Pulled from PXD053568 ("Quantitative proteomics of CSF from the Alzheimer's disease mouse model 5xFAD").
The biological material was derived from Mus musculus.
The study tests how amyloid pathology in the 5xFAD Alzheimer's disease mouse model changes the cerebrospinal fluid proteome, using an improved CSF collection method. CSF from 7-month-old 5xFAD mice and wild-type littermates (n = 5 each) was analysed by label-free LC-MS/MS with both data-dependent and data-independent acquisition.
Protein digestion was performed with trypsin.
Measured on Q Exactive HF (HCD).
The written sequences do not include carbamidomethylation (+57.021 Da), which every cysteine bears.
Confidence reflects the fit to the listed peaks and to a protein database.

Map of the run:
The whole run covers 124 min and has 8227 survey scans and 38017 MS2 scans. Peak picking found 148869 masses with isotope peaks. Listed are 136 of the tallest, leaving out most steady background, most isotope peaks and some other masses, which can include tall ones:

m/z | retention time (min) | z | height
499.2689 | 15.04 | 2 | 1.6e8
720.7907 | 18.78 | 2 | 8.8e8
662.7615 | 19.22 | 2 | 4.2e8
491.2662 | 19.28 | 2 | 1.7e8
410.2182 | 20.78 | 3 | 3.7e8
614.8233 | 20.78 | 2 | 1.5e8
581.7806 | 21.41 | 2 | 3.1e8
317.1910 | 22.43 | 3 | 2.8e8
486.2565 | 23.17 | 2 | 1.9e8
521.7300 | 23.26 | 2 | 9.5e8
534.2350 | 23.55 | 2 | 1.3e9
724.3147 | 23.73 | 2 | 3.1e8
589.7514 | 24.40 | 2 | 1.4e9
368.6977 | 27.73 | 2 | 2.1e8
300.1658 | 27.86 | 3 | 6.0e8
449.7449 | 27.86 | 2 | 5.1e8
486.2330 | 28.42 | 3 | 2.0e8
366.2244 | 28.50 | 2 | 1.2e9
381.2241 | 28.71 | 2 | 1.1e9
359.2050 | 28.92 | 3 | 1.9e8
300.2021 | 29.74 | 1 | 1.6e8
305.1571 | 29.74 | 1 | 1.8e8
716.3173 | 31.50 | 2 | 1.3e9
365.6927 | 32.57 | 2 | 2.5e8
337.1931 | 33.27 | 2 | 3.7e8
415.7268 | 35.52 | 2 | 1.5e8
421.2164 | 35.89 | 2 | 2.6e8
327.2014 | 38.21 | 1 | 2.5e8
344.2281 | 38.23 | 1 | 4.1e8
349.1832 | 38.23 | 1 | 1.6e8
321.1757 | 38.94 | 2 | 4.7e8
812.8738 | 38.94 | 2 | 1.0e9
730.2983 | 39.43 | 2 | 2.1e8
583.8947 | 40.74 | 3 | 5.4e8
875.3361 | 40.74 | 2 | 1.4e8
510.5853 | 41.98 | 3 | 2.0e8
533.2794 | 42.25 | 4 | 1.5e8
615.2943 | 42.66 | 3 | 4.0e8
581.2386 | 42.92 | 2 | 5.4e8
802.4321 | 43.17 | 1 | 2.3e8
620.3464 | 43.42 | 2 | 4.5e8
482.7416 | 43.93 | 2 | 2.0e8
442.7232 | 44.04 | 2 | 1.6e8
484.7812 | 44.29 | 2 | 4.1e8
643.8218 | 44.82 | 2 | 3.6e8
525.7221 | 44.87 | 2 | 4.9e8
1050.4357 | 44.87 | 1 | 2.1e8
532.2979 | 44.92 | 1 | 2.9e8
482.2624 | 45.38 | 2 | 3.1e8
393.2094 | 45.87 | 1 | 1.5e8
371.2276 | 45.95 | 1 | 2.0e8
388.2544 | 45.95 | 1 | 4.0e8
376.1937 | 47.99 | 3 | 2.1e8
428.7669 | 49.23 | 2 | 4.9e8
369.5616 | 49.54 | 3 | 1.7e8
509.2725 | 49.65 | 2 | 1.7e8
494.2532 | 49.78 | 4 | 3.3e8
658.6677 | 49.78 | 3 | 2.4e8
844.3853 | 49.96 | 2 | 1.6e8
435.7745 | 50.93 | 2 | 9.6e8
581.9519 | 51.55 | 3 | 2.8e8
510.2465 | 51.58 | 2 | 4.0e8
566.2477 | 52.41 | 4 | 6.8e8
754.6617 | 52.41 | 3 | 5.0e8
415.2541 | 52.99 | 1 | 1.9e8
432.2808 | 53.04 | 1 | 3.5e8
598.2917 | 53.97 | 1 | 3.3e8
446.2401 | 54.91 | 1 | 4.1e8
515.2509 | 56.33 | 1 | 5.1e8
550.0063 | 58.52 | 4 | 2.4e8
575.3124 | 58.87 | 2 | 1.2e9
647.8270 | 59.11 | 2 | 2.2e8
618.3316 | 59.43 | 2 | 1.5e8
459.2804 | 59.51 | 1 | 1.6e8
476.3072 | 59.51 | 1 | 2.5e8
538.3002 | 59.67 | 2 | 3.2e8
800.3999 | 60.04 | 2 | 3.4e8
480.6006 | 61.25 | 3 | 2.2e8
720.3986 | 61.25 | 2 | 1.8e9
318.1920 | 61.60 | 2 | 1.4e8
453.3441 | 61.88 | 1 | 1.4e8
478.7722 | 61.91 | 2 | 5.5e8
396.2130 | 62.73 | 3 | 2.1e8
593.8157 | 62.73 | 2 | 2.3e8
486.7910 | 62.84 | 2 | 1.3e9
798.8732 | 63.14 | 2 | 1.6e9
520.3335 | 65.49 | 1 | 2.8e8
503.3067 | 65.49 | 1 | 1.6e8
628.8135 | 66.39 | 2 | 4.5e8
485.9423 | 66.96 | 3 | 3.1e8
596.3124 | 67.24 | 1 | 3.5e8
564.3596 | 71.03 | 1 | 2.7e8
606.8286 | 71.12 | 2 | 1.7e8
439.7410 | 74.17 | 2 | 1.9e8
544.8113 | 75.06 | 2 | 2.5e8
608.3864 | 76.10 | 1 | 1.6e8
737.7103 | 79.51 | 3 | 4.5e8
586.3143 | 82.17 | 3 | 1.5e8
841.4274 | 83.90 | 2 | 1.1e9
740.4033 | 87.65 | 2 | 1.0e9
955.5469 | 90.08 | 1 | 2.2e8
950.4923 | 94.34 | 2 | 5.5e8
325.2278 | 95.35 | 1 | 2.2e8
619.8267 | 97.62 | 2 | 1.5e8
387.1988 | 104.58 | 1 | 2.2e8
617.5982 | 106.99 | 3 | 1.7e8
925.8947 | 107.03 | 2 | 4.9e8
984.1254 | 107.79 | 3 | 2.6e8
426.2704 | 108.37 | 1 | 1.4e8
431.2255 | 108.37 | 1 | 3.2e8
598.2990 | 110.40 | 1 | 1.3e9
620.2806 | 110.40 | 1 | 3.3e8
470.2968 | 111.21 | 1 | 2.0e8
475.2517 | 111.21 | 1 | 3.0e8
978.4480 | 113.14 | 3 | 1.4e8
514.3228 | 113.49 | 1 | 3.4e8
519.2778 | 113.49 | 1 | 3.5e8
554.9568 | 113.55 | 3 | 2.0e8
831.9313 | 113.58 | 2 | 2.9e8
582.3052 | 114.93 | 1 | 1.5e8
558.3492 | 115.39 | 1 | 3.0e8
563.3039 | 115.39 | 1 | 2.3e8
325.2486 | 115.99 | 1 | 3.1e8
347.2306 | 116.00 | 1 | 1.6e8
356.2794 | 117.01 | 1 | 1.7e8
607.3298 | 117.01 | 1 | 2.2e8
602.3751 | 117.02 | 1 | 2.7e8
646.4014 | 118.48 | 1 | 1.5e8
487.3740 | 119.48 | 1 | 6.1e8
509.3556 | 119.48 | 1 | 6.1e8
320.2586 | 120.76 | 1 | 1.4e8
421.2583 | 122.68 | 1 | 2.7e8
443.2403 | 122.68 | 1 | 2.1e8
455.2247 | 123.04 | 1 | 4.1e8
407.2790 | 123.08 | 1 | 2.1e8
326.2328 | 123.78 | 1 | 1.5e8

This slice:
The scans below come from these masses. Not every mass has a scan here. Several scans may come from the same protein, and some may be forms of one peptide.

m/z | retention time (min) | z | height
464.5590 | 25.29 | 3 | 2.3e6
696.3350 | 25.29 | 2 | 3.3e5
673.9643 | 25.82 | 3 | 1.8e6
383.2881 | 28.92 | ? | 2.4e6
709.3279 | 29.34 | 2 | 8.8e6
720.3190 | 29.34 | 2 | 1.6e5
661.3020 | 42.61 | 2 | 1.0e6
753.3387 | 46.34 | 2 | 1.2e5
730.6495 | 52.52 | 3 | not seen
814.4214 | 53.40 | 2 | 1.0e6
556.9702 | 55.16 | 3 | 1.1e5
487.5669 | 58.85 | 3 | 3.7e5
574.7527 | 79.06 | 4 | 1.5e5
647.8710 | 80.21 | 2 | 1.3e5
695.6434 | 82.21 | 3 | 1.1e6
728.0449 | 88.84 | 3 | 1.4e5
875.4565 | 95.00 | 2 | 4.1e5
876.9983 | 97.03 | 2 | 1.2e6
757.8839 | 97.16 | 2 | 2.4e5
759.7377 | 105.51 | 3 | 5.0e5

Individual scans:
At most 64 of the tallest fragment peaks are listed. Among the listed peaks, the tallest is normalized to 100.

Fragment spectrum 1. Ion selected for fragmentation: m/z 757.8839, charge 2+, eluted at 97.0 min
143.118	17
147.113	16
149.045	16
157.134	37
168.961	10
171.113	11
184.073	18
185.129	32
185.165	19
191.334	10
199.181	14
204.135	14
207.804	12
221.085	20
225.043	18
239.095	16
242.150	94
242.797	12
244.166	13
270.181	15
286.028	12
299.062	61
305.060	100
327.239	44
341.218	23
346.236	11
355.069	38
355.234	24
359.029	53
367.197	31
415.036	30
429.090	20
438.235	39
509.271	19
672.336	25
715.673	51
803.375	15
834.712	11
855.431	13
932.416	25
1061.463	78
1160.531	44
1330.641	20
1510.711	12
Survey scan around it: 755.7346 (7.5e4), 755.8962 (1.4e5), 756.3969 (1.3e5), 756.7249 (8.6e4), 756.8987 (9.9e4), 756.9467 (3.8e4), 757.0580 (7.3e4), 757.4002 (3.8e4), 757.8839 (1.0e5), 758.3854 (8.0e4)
Explained peaks: y1 = 147.113, y2 = 204.135, y3 = 367.197, y4 = 438.235, y5 = 509.271, y6 = 672.336, y7 = 803.375, y8 = 932.416, y9 = 1061.463, y10 = 1160.531, y12 = 1330.641, b2 = 185.129, b3 = 242.150, b4 = 355.234, a2 = 157.134, a4 = 327.239, int(GL-CO) = 143.118, int(GL) = 171.113, int(GLV) = 270.181, int(AGLV) = 341.218
Best candidate: LAGLVEEMYAAYGK [almost certain]
From: Phosphatidylcholine-sterol acyltransferase (Lcat, P16301)

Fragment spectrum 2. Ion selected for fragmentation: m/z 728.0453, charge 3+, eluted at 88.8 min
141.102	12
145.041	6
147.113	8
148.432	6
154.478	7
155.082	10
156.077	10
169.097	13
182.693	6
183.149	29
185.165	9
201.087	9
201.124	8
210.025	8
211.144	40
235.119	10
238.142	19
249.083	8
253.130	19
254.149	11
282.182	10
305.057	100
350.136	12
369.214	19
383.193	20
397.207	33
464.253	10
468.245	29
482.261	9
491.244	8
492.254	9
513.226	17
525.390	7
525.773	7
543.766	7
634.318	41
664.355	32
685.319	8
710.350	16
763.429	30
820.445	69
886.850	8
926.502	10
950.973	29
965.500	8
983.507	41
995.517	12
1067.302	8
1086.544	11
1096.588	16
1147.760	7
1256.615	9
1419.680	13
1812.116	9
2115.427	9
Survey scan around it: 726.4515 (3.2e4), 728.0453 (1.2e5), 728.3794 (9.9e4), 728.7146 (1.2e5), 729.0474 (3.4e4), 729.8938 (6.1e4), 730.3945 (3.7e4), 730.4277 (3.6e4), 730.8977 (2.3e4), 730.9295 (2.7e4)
Explained peaks: y1 = 156.077, y2 = 253.130, y8 = 820.445, y9 = 983.507, y9++ = 492.254, y10 = 1096.588, y11 = 1256.615, y12++ = 710.350, y17++ = 950.973, y17+++ = 634.318, b2 = 211.144, b3 = 282.182, b7 = 664.355, b8 = 763.429, b9 = 926.502, b10 = 1086.544, b13 = 1419.680, b18++ = 965.500, y2-H2O = 235.119, a2 = 183.149, int(PA-CO) = 141.102, int(PG) = 155.082, int(PA) = 169.097, int(PGV) = 254.149, int(PGVE) = 383.193, int(PGVEV) = 482.261
Best candidate: LPAPGVEVYCLYGVGRPTPH [almost certain]
From: Phosphatidylcholine-sterol acyltransferase (Lcat, P16301)

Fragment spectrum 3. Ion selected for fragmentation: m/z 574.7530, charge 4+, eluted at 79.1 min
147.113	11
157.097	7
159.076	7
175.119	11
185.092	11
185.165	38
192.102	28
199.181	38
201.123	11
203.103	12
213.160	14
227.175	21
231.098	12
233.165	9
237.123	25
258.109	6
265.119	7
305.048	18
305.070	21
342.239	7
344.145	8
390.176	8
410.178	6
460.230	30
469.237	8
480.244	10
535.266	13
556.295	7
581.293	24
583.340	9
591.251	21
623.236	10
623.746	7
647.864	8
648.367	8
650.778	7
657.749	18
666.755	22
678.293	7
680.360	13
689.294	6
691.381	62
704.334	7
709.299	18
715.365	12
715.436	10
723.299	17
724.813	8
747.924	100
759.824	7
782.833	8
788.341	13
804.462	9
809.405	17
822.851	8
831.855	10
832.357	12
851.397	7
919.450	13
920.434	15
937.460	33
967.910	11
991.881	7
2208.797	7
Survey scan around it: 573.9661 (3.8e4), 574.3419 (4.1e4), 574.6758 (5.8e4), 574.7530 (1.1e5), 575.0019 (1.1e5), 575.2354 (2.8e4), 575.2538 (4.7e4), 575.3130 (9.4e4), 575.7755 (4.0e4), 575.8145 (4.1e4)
Explained peaks: y3 = 390.176, y5 = 591.251, y6 = 704.334, y7 = 851.397, y14++ = 759.824, y15++ = 788.341, y16++ = 831.855, y19++ = 967.910, b2 = 265.119, y16-H2O++ = 822.851, a2 = 237.123, y16++ M+1 = 832.357
Best candidate: YTPSGQSGAAASESLFISNHAY with a calcium ion in place of two protons (+37.947 Da); the site is not settled [about even]
From: Fructose-bisphosphate aldolase A (Aldoa, P05064), if the peptide is right

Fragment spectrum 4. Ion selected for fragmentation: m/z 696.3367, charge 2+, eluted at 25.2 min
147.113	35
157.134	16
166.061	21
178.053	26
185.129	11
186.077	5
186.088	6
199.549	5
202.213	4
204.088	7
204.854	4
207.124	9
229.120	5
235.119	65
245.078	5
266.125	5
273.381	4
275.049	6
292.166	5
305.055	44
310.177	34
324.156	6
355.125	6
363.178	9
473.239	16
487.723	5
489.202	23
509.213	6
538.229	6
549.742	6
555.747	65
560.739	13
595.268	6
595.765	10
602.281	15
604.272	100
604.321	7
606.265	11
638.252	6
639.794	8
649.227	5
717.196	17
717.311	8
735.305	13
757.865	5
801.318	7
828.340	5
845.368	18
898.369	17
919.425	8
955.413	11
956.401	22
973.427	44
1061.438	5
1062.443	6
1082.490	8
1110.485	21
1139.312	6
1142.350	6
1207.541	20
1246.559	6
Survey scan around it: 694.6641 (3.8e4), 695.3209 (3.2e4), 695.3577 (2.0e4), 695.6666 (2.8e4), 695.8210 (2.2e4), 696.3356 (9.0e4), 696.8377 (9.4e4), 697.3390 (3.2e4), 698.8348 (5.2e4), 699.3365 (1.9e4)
Explained peaks: y1 = 147.113, y2 = 310.177, y3 = 473.239, y4 = 602.281, y5 = 717.311, y6 = 845.368, y7 = 973.427, y8 = 1110.485, y8++ = 555.747, y9 = 1207.541, y9++ = 604.272, y10++ = 639.794, b2 = 185.129, b8 = 919.425, b9 = 1082.490, y2-H2O = 292.166, y6-NH3 = 828.340, y7-H2O = 955.413, y7-NH3 = 956.401, y9-H2O++ = 595.268, y9-NH3++ = 595.765, a2 = 157.134, int(PH-CO) = 207.124, int(PH) = 235.119, int(DE) = 245.078, int(HQ) = 266.125, int(PHQ) = 363.178, int(HQQD) = 509.213, int(PHQQD) = 606.265, int(PHQQDE) = 735.305
Best candidate: LAPHQQDEYYK [almost certain]
From: Phosphatidylcholine-sterol acyltransferase (Lcat, P16301)

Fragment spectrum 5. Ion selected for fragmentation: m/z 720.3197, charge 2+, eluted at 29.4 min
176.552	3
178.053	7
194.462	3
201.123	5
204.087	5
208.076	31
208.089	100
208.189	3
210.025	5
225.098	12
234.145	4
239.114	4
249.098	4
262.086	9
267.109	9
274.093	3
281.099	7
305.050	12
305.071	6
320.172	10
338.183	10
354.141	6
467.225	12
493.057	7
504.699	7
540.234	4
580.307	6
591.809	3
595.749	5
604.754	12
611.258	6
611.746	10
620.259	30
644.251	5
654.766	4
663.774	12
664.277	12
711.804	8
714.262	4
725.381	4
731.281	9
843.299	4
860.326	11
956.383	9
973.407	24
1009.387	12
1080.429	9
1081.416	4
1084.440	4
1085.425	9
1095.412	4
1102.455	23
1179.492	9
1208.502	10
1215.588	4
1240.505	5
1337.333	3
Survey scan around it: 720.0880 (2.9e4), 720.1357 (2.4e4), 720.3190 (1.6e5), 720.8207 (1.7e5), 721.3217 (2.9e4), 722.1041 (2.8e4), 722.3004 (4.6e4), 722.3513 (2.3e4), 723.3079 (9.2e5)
Explained peaks: y6 = 644.251, y7 = 731.281, y8 = 860.326, y9 = 973.407, y10 = 1102.455, y11++ = 620.259, y12++ = 663.774, b2 = 201.123, b3 = 338.183, b4 = 467.225, b5 = 580.307, b11 = 1208.502, b11++ = 604.754, y7-NH3 = 714.262, y8-NH3 = 843.299, y9-NH3 = 956.383, y10-H2O = 1084.440, y10-NH3 = 1085.425, y11-H2O++ = 611.258, y11-NH3++ = 611.746, y12-H2O++ = 654.766, b3-H2O = 320.172, b11-H2O++ = 595.749, precursor-NH3++ = 711.804, int(SH) = 225.098, int(HE-CO) = 239.114, int(HE-H2O) = 249.098, int(HE) = 267.109, int(SHE) = 354.141, y12++ M+1 = 664.277
Best candidate: ISHELESSSSEVN + a sodium ion in place of a proton (+21.982 Da) (site open) [highly likely]
From: Spp1 protein (Spp1, Q66JX3)

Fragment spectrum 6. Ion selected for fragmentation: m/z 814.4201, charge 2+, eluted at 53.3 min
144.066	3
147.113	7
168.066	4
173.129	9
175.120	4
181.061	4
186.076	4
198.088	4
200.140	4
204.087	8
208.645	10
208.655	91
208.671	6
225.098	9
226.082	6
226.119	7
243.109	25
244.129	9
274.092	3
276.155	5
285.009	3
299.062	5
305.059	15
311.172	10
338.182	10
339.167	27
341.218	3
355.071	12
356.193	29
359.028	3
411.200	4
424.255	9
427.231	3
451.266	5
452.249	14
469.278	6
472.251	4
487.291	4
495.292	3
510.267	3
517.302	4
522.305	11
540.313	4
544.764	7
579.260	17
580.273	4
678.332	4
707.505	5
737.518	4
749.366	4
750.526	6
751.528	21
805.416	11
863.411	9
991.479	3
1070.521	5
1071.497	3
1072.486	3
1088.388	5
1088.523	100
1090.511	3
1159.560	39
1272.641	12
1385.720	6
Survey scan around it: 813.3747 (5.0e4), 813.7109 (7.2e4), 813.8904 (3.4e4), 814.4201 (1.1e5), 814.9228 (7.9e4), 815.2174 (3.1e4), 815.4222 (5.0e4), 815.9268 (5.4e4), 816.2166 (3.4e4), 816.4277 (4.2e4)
Explained peaks: y1 = 147.113, y2 = 276.155, y5 = 579.260, y6 = 678.332, y7 = 749.366, y8 = 863.411, y9 = 991.479, y10 = 1088.523, y10++ = 544.764, y11 = 1159.560, y12 = 1272.641, y13 = 1385.720, b2 = 243.109, b3 = 356.193, b4 = 469.278, b5 = 540.313, y10-H2O = 1070.521, y10-NH3 = 1071.497, b2-H2O = 225.098, b2-NH3 = 226.082, b3-H2O = 338.182, b3-NH3 = 339.167, b4-H2O = 451.266, b4-NH3 = 452.249, b5-H2O = 522.305, precursor-H2O++ = 805.416, int(PQ) = 226.119, int(NLL) = 341.218, int(APQN) = 411.200, int(PQNAV) = 510.267
Best candidate: QNLLAPQNAVSSEEK [almost certain]
From: Spp1 protein (Spp1, Q66JX3)

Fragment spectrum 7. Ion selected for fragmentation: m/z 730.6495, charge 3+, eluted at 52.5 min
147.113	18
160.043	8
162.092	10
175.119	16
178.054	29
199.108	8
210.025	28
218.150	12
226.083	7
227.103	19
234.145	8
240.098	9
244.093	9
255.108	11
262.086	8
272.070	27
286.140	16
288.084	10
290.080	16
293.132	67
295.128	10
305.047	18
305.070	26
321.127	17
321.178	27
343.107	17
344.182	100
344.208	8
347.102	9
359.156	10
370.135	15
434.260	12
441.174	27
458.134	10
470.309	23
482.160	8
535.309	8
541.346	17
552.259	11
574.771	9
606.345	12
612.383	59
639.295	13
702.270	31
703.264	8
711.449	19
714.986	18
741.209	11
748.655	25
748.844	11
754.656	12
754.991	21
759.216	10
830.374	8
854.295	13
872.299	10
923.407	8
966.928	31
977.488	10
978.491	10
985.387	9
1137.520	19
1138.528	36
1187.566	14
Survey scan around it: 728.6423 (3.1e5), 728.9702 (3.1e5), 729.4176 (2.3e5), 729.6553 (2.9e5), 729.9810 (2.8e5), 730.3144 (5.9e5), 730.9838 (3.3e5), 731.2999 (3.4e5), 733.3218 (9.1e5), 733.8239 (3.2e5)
Explained peaks: -
Best candidate: unidentified

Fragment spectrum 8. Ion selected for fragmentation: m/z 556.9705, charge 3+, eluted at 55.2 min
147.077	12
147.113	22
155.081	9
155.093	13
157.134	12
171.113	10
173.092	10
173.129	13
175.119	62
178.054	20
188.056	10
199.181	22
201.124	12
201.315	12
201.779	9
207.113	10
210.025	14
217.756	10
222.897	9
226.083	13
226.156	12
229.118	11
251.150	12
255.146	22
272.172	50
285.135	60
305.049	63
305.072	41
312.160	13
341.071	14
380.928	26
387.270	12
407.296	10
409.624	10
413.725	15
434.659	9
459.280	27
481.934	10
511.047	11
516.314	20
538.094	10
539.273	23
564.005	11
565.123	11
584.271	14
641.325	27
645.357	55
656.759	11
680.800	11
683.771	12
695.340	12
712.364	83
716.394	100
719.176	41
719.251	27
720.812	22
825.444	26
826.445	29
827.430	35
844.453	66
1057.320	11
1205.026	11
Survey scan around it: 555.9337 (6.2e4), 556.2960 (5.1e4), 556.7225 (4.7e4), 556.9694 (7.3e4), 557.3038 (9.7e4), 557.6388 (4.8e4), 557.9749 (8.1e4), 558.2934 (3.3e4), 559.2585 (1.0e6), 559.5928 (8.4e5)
Explained peaks: y1 = 175.119, y3 = 387.270, y4 = 516.314, y5 = 645.357, y6 = 716.394, y7 = 844.453, b2 = 226.156, b6 = 641.325, b7 = 712.364, b8 = 825.444, y7-H2O = 826.445, y7-NH3 = 827.430, y7-H2O++ = 413.725, b6-H2O++ = 312.160, b7-NH3 = 695.340, int(PG) = 155.081, int(EV-CO) = 201.124, int(EV) = 229.118, int(PGETQA) = 584.271
Best candidate: KPGETQALQAEEVLR [almost certain]
From: Receptor-type tyrosine-protein phosphatase R (Ptprr, Q62132)

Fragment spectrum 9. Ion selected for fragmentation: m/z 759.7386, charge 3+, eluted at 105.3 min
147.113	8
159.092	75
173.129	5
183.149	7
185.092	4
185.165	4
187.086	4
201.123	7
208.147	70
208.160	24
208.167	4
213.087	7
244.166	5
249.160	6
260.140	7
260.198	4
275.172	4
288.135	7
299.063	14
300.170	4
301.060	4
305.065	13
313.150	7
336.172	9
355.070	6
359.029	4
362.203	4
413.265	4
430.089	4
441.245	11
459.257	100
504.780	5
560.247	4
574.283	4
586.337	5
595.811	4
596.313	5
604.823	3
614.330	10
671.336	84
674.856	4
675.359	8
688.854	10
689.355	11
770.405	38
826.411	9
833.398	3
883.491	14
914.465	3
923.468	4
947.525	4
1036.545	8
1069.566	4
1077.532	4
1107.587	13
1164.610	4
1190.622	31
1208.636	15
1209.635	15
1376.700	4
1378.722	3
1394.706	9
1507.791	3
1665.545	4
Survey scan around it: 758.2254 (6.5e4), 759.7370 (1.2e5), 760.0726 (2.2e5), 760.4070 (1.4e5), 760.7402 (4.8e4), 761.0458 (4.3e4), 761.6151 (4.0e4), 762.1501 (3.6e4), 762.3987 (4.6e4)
Explained peaks: y1 = 147.113, y2 = 275.172, y3 = 362.203, y4 = 459.257, y5 = 574.283, y6 = 671.336, y6++ = 336.172, y7 = 770.405, y8 = 883.491, y9 = 1069.566, b5 = 614.330, b7 = 826.411, b8 = 923.468, b9 = 1036.545, b10 = 1107.587, b11 = 1208.636, b11++ = 604.823, b12 = 1394.706, b13 = 1507.791, y4-H2O = 441.245, b5-H2O = 596.313, b11-H2O = 1190.622, b11-H2O++ = 595.811, b12-H2O = 1376.700, b12-H2O++ = 688.854, a2 = 249.160, a5 = 586.337, int(SL-CO) = 173.129, int(PS) = 185.092, int(SL) = 201.123, int(PD) = 213.087, int(TW-CO) = 260.140, int(TW) = 288.135, int(WL) = 300.170, int(PSQ) = 313.150, immonium W = 159.092, b12-H2O++ M+1 = 689.355, b11 M+1 = 1209.635
Best candidate: LYSLHPDPIATWLVPDPSQK [almost certain]
From: Spp1 protein (Spp1, Q66JX3)

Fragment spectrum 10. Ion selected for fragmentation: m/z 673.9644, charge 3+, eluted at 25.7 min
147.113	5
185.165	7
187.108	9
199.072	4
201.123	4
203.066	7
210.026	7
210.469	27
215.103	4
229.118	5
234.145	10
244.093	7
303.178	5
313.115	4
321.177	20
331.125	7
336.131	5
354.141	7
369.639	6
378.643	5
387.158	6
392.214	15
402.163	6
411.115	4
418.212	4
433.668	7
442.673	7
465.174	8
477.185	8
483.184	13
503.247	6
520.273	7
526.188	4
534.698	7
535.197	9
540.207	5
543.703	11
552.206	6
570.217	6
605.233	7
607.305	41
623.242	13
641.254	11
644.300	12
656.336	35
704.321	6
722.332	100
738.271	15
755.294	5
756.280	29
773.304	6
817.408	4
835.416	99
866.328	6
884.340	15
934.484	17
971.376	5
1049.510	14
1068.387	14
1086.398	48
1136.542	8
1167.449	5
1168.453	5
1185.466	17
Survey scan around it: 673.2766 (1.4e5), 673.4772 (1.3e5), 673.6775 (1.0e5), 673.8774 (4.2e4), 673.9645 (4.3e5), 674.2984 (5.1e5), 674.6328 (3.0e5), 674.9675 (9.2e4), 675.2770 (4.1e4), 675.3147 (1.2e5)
Explained peaks: y1 = 147.113, y2 = 234.145, y3 = 321.177, y4 = 392.214, y5 = 520.273, y6 = 607.305, y7 = 722.332, y8 = 835.416, y8++ = 418.212, y9 = 934.484, y10 = 1049.510, y11 = 1136.542, b3 = 354.141, b4 = 483.184, b5 = 570.217, b6 = 641.254, b7 = 756.280, b7++ = 378.643, b8 = 884.340, b8++ = 442.673, b9 = 971.376, b10 = 1086.398, b10++ = 543.703, b11 = 1185.466, y5-NH3 = 503.247, y7-H2O = 704.321, y8-H2O = 817.408, b2-H2O = 199.072, b3-H2O = 336.131, b4-H2O = 465.174, b5-H2O = 552.206, b6-H2O = 623.242, b7-H2O = 738.271, b7-H2O++ = 369.639, b8-H2O = 866.328, b8-H2O++ = 433.668, b9-H2O++ = 477.185, b10-H2O = 1068.387, b10-H2O++ = 534.698, b11-H2O = 1167.449, int(DV-CO) = 187.108, int(ID-CO) = 201.123, int(SD) = 203.066, int(DV) = 215.103, int(ID) = 229.118, int(DQ) = 244.093, int(DQS-H2O) = 313.115, int(DQS) = 331.125, int(SADQ) = 402.163, b10-H2O++ M+1 = 535.197, b11-H2O M+1 = 1168.453
Best candidate: ESHESADQSDVIDSQASSK [almost certain]
From: Spp1 protein (Spp1, Q66JX3)

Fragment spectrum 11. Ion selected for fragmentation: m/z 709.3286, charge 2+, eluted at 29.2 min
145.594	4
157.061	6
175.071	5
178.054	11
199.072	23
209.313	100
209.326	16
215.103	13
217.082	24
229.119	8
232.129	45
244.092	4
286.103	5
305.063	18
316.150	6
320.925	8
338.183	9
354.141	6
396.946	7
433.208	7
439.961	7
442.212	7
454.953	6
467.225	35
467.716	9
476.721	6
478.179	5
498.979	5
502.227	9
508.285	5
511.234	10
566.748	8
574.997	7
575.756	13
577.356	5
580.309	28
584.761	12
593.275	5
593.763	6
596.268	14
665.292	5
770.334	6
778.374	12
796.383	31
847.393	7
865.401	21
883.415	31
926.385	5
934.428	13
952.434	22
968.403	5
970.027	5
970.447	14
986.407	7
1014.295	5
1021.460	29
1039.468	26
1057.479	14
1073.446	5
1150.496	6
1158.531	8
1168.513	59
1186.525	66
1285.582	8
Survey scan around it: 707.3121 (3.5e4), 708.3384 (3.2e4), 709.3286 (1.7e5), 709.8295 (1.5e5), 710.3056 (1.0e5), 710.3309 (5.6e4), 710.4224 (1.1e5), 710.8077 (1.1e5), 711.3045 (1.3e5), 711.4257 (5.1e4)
Against scan 5, the neutral mass is about 21.98 Da lighter. Recurring here: that scan's b3, b4 and b5. Shifted by that mass, divided by the ion's charge: scan 5's b11 to 1186.525, b11++ to 593.763.
Explained peaks: y2 = 232.129, b3 = 338.183, b4 = 467.225, b5 = 580.309, b7 = 796.383, b8 = 883.415, b8++ = 442.212, b9 = 970.447, b10 = 1057.479, b11 = 1186.525, b11++ = 593.763, b12 = 1285.582, y2-NH3 = 215.103, b7-H2O = 778.374, b8-H2O = 865.401, b8-H2O++ = 433.208, b9-H2O = 952.434, b9-H2O++ = 476.721, b10-H2O = 1039.468, b11-H2O = 1168.513, b11-H2O++ = 584.761, a11 = 1158.531, int(SS-H2O) = 157.061, int(SS) = 175.071, int(ES-H2O) = 199.072, int(ES) = 217.082, int(EV) = 229.119, int(SEV) = 316.150, int(SHE) = 354.141
Best candidate: ISHELESSSSEVN [almost certain]
From: Spp1 protein (Spp1, Q66JX3)

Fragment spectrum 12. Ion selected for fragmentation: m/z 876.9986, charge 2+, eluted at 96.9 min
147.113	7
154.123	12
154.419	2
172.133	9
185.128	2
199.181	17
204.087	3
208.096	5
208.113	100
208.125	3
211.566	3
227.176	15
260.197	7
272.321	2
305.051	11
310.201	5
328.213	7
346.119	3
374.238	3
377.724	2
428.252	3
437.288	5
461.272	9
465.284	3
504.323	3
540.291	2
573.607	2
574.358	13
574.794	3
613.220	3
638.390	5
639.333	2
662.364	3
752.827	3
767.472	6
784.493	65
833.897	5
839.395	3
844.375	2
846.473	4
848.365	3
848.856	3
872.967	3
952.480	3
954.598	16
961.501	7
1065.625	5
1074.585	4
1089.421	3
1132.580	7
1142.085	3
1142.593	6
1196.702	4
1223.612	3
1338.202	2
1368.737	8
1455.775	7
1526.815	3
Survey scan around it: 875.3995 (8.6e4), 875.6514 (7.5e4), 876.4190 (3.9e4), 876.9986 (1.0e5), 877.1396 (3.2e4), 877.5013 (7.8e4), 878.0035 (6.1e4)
Explained peaks: y1 = 147.113, y2 = 260.197, y3 = 374.238, y4 = 461.272, y5 = 574.358, y7 = 784.493, y9 = 954.598, y11 = 1196.702, y13 = 1368.737, y14 = 1455.775, y15 = 1526.815, b2 = 227.176, y7-NH3 = 767.472, y10-NH3 = 1065.625, b9-NH3 = 839.395, b10-NH3 = 952.480, a2 = 199.181, int(LA) = 185.128, int(ILSN) = 428.252, int(PILSNI) = 638.390
Best candidate: ILASGDNQGIPILSNIK [almost certain]
From: Phosphatidylcholine-sterol acyltransferase (Lcat, P16301)

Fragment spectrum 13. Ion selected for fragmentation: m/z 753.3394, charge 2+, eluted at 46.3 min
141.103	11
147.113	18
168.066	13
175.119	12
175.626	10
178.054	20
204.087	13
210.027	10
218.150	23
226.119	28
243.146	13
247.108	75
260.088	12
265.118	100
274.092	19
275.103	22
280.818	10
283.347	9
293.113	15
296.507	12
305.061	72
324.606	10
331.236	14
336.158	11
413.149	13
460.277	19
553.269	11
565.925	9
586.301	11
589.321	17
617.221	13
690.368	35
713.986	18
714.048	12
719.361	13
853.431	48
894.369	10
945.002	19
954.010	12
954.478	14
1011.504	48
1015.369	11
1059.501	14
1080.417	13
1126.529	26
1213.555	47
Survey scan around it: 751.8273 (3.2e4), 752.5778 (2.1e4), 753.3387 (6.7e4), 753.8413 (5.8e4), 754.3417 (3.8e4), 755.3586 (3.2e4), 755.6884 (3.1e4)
Explained peaks: y1 = 147.113, y2 = 218.150, y3 = 331.236, y4 = 460.277, y5 = 589.321, y6 = 690.368, y7 = 853.431, y8 = 954.478, y9 = 1011.504, y10 = 1126.529, y11 = 1213.555, b2 = 293.113, b2-H2O = 275.103, a2 = 265.118, int(SDG) = 260.088
Best candidate: EYSDGTYTEEIAK [almost certain]
From: Hephaestin (Heph, Q9Z0Z4)

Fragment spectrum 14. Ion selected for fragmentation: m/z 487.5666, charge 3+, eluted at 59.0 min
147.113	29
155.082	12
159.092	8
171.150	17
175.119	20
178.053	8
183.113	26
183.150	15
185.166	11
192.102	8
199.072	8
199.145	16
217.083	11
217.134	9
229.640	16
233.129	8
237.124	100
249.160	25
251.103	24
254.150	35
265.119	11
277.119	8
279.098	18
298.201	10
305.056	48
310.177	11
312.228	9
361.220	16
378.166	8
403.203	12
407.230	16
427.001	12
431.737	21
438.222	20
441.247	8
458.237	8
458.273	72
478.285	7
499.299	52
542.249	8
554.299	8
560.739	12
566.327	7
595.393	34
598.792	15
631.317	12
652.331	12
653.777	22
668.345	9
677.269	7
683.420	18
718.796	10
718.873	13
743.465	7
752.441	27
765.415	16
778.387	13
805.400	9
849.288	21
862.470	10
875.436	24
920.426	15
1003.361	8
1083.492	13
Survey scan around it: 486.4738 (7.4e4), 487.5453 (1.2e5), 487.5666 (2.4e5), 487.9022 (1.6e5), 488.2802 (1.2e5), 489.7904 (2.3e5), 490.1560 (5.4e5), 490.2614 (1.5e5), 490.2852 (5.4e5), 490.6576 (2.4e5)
Explained peaks: y1 = 147.113, y2 = 310.177, y3 = 407.230, y4 = 554.299, y5 = 668.345, y6 = 805.400, y6++ = 403.203, y7 = 920.426, y8 = 1083.492, y8++ = 542.249, y9++ = 598.792, b2 = 265.119, a2 = 237.124
Best candidate: TYIYDHNFPYK [almost certain]
From: Phosphatidylcholine-sterol acyltransferase (Lcat, P16301)

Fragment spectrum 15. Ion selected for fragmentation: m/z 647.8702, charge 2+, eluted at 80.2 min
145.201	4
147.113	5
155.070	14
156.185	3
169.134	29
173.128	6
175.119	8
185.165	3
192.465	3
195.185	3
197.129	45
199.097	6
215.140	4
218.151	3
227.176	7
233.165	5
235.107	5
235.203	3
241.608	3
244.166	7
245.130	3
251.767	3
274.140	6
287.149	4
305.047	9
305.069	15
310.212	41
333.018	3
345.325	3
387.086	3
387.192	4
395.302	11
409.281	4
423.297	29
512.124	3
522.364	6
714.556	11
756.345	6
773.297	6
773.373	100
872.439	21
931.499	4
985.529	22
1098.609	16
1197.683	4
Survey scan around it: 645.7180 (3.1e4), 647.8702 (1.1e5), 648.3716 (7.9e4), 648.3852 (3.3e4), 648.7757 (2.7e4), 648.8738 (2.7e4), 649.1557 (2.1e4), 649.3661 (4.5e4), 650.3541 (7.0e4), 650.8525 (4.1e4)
Explained peaks: y1 = 175.119, y7 = 773.373, y7++ = 387.192, y8 = 872.439, y9 = 985.529, y10 = 1098.609, y11 = 1197.683, b2 = 197.129, b3 = 310.212, b4 = 423.297, b5 = 522.364, y7-NH3 = 756.345, a2 = 169.134, a4 = 395.302, int(IL) = 227.176
Best candidate: PVILVPGCLGNR [almost certain]
From: Phosphatidylcholine-sterol acyltransferase (Lcat, P16301)

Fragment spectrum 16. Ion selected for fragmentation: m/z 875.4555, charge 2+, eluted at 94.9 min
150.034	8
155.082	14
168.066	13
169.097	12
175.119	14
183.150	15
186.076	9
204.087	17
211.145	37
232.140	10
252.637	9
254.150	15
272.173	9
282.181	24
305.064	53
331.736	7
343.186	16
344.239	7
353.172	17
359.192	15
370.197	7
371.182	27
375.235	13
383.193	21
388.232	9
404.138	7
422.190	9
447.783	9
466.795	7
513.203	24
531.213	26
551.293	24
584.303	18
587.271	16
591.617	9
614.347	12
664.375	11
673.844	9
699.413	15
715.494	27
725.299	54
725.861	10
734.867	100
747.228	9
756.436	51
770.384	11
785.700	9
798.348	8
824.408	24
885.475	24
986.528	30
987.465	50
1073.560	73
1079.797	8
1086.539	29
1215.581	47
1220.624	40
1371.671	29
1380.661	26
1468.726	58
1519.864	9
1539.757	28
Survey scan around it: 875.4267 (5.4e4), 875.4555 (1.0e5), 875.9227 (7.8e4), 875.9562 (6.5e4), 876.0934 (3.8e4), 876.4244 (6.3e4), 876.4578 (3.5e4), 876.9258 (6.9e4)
Relative to scan 2, the neutral mass is about 432.22 Da lighter. Shared peaks include scan 2's b2 and b3. Shifted by that mass, divided by the ion's charge: that scan's y8 to 388.232 (y4 here), y9 to 551.293 (y5 here), y11 to 824.408 (y7 here), y17++ to 734.867 (y13++ here).
Explained peaks: y1 = 175.119, y2 = 232.140, y4 = 388.232, y5 = 551.293, y7 = 824.408, y8 = 987.465, y10 = 1215.581, y12 = 1371.671, y13 = 1468.726, y13++ = 734.867, y14 = 1539.757, y14++ = 770.384, b2 = 211.145, b3 = 282.181, y13-H2O++ = 725.861, a2 = 183.150, int(PGV) = 254.150, int(PGVE) = 383.193
Best candidate: LPAPGVEVYCLYGVGR [almost certain]
From: Phosphatidylcholine-sterol acyltransferase (Lcat, P16301)

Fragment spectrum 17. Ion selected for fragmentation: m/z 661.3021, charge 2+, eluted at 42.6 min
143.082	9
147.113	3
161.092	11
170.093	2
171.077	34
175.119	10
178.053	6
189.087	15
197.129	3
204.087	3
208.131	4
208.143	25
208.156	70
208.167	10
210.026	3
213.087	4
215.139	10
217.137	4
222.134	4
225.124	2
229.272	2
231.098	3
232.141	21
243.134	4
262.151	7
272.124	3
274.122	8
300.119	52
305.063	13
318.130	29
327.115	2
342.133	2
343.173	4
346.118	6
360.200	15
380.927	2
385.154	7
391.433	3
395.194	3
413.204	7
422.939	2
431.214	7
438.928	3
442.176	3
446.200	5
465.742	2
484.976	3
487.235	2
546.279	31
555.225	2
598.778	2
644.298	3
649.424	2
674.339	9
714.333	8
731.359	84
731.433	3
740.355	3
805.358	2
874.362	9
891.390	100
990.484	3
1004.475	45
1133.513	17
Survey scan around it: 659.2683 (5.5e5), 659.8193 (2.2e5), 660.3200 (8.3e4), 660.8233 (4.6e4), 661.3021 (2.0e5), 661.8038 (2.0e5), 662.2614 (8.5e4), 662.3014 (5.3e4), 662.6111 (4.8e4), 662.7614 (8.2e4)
Explained peaks: y1 = 175.119, y2 = 232.141, y3 = 360.200, y4 = 546.279, y5 = 674.339, y6 = 731.359, y7 = 891.390, y7++ = 446.200, y8 = 1004.475, y9 = 1133.513, b2 = 189.087, b3 = 318.130, b4 = 431.214, y3-NH3 = 343.173, y6-NH3 = 714.333, y7-NH3 = 874.362, b2-H2O = 171.077, b3-H2O = 300.119, b4-H2O = 413.204, a2 = 161.092, int(TE-H2O) = 213.087, int(EL-CO) = 215.139, int(EL-H2O) = 225.124, int(TE) = 231.098, int(EL) = 243.134, int(LC) = 274.122, int(CGQ) = 346.118
Best candidate: STELCGQWQGR [almost certain]
From: Phosphatidylcholine-sterol acyltransferase (Lcat, P16301)

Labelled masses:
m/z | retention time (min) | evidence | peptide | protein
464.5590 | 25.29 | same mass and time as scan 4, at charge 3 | LAPHQQDEYYK | Lcat
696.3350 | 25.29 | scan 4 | LAPHQQDEYYK | Lcat
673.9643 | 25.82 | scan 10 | ESHESADQSDVIDSQASSK | Spp1
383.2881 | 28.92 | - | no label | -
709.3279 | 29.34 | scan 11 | ISHELESSSSEVN | Spp1
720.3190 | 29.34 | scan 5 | ISHELESSSSEVN, carrying a sodium ion in place of a proton (+21.982 Da) at an undetermined site | Spp1
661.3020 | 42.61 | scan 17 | STELCGQWQGR | Lcat
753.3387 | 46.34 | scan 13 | EYSDGTYTEEIAK | Heph
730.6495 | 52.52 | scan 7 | no label | -
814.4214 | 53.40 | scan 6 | QNLLAPQNAVSSEEK | Spp1
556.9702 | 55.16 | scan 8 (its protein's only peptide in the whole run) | KPGETQALQAEEVLR | Ptprr (rests on one peptide)
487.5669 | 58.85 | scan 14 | TYIYDHNFPYK | Lcat
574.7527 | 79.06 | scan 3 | YTPSGQSGAAASESLFISNHAY and a calcium ion in place of two protons (+37.947 Da), position not fixed by the fragments (only a guess) | Aldoa, if the peptide is right
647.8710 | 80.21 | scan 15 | PVILVPGCLGNR | Lcat
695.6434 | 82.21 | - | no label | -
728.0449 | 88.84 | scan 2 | LPAPGVEVYCLYGVGRPTPH | Lcat
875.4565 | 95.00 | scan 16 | LPAPGVEVYCLYGVGR | Lcat
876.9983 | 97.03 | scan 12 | ILASGDNQGIPILSNIK | Lcat
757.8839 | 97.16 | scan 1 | LAGLVEEMYAAYGK | Lcat
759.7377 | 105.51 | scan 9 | LYSLHPDPIATWLVPDPSQK | Spp1

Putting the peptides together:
- Scans 1, 2, 4, 12, 14, 15, 16 and 17: 8 peptides of Phosphatidylcholine-sterol acyltransferase (Lcat, P16301). These scans cover residues 48-59, 172-182, 184-197, 246-262, 328-358 and 376-386 of its 438 residues.
- Scans 5, 6, 9, 10 and 11: 4 peptides of Spp1 protein (Spp1, Q66JX3). These scans cover residues 32-66, 231-249 and 283-295 of its 295 residues.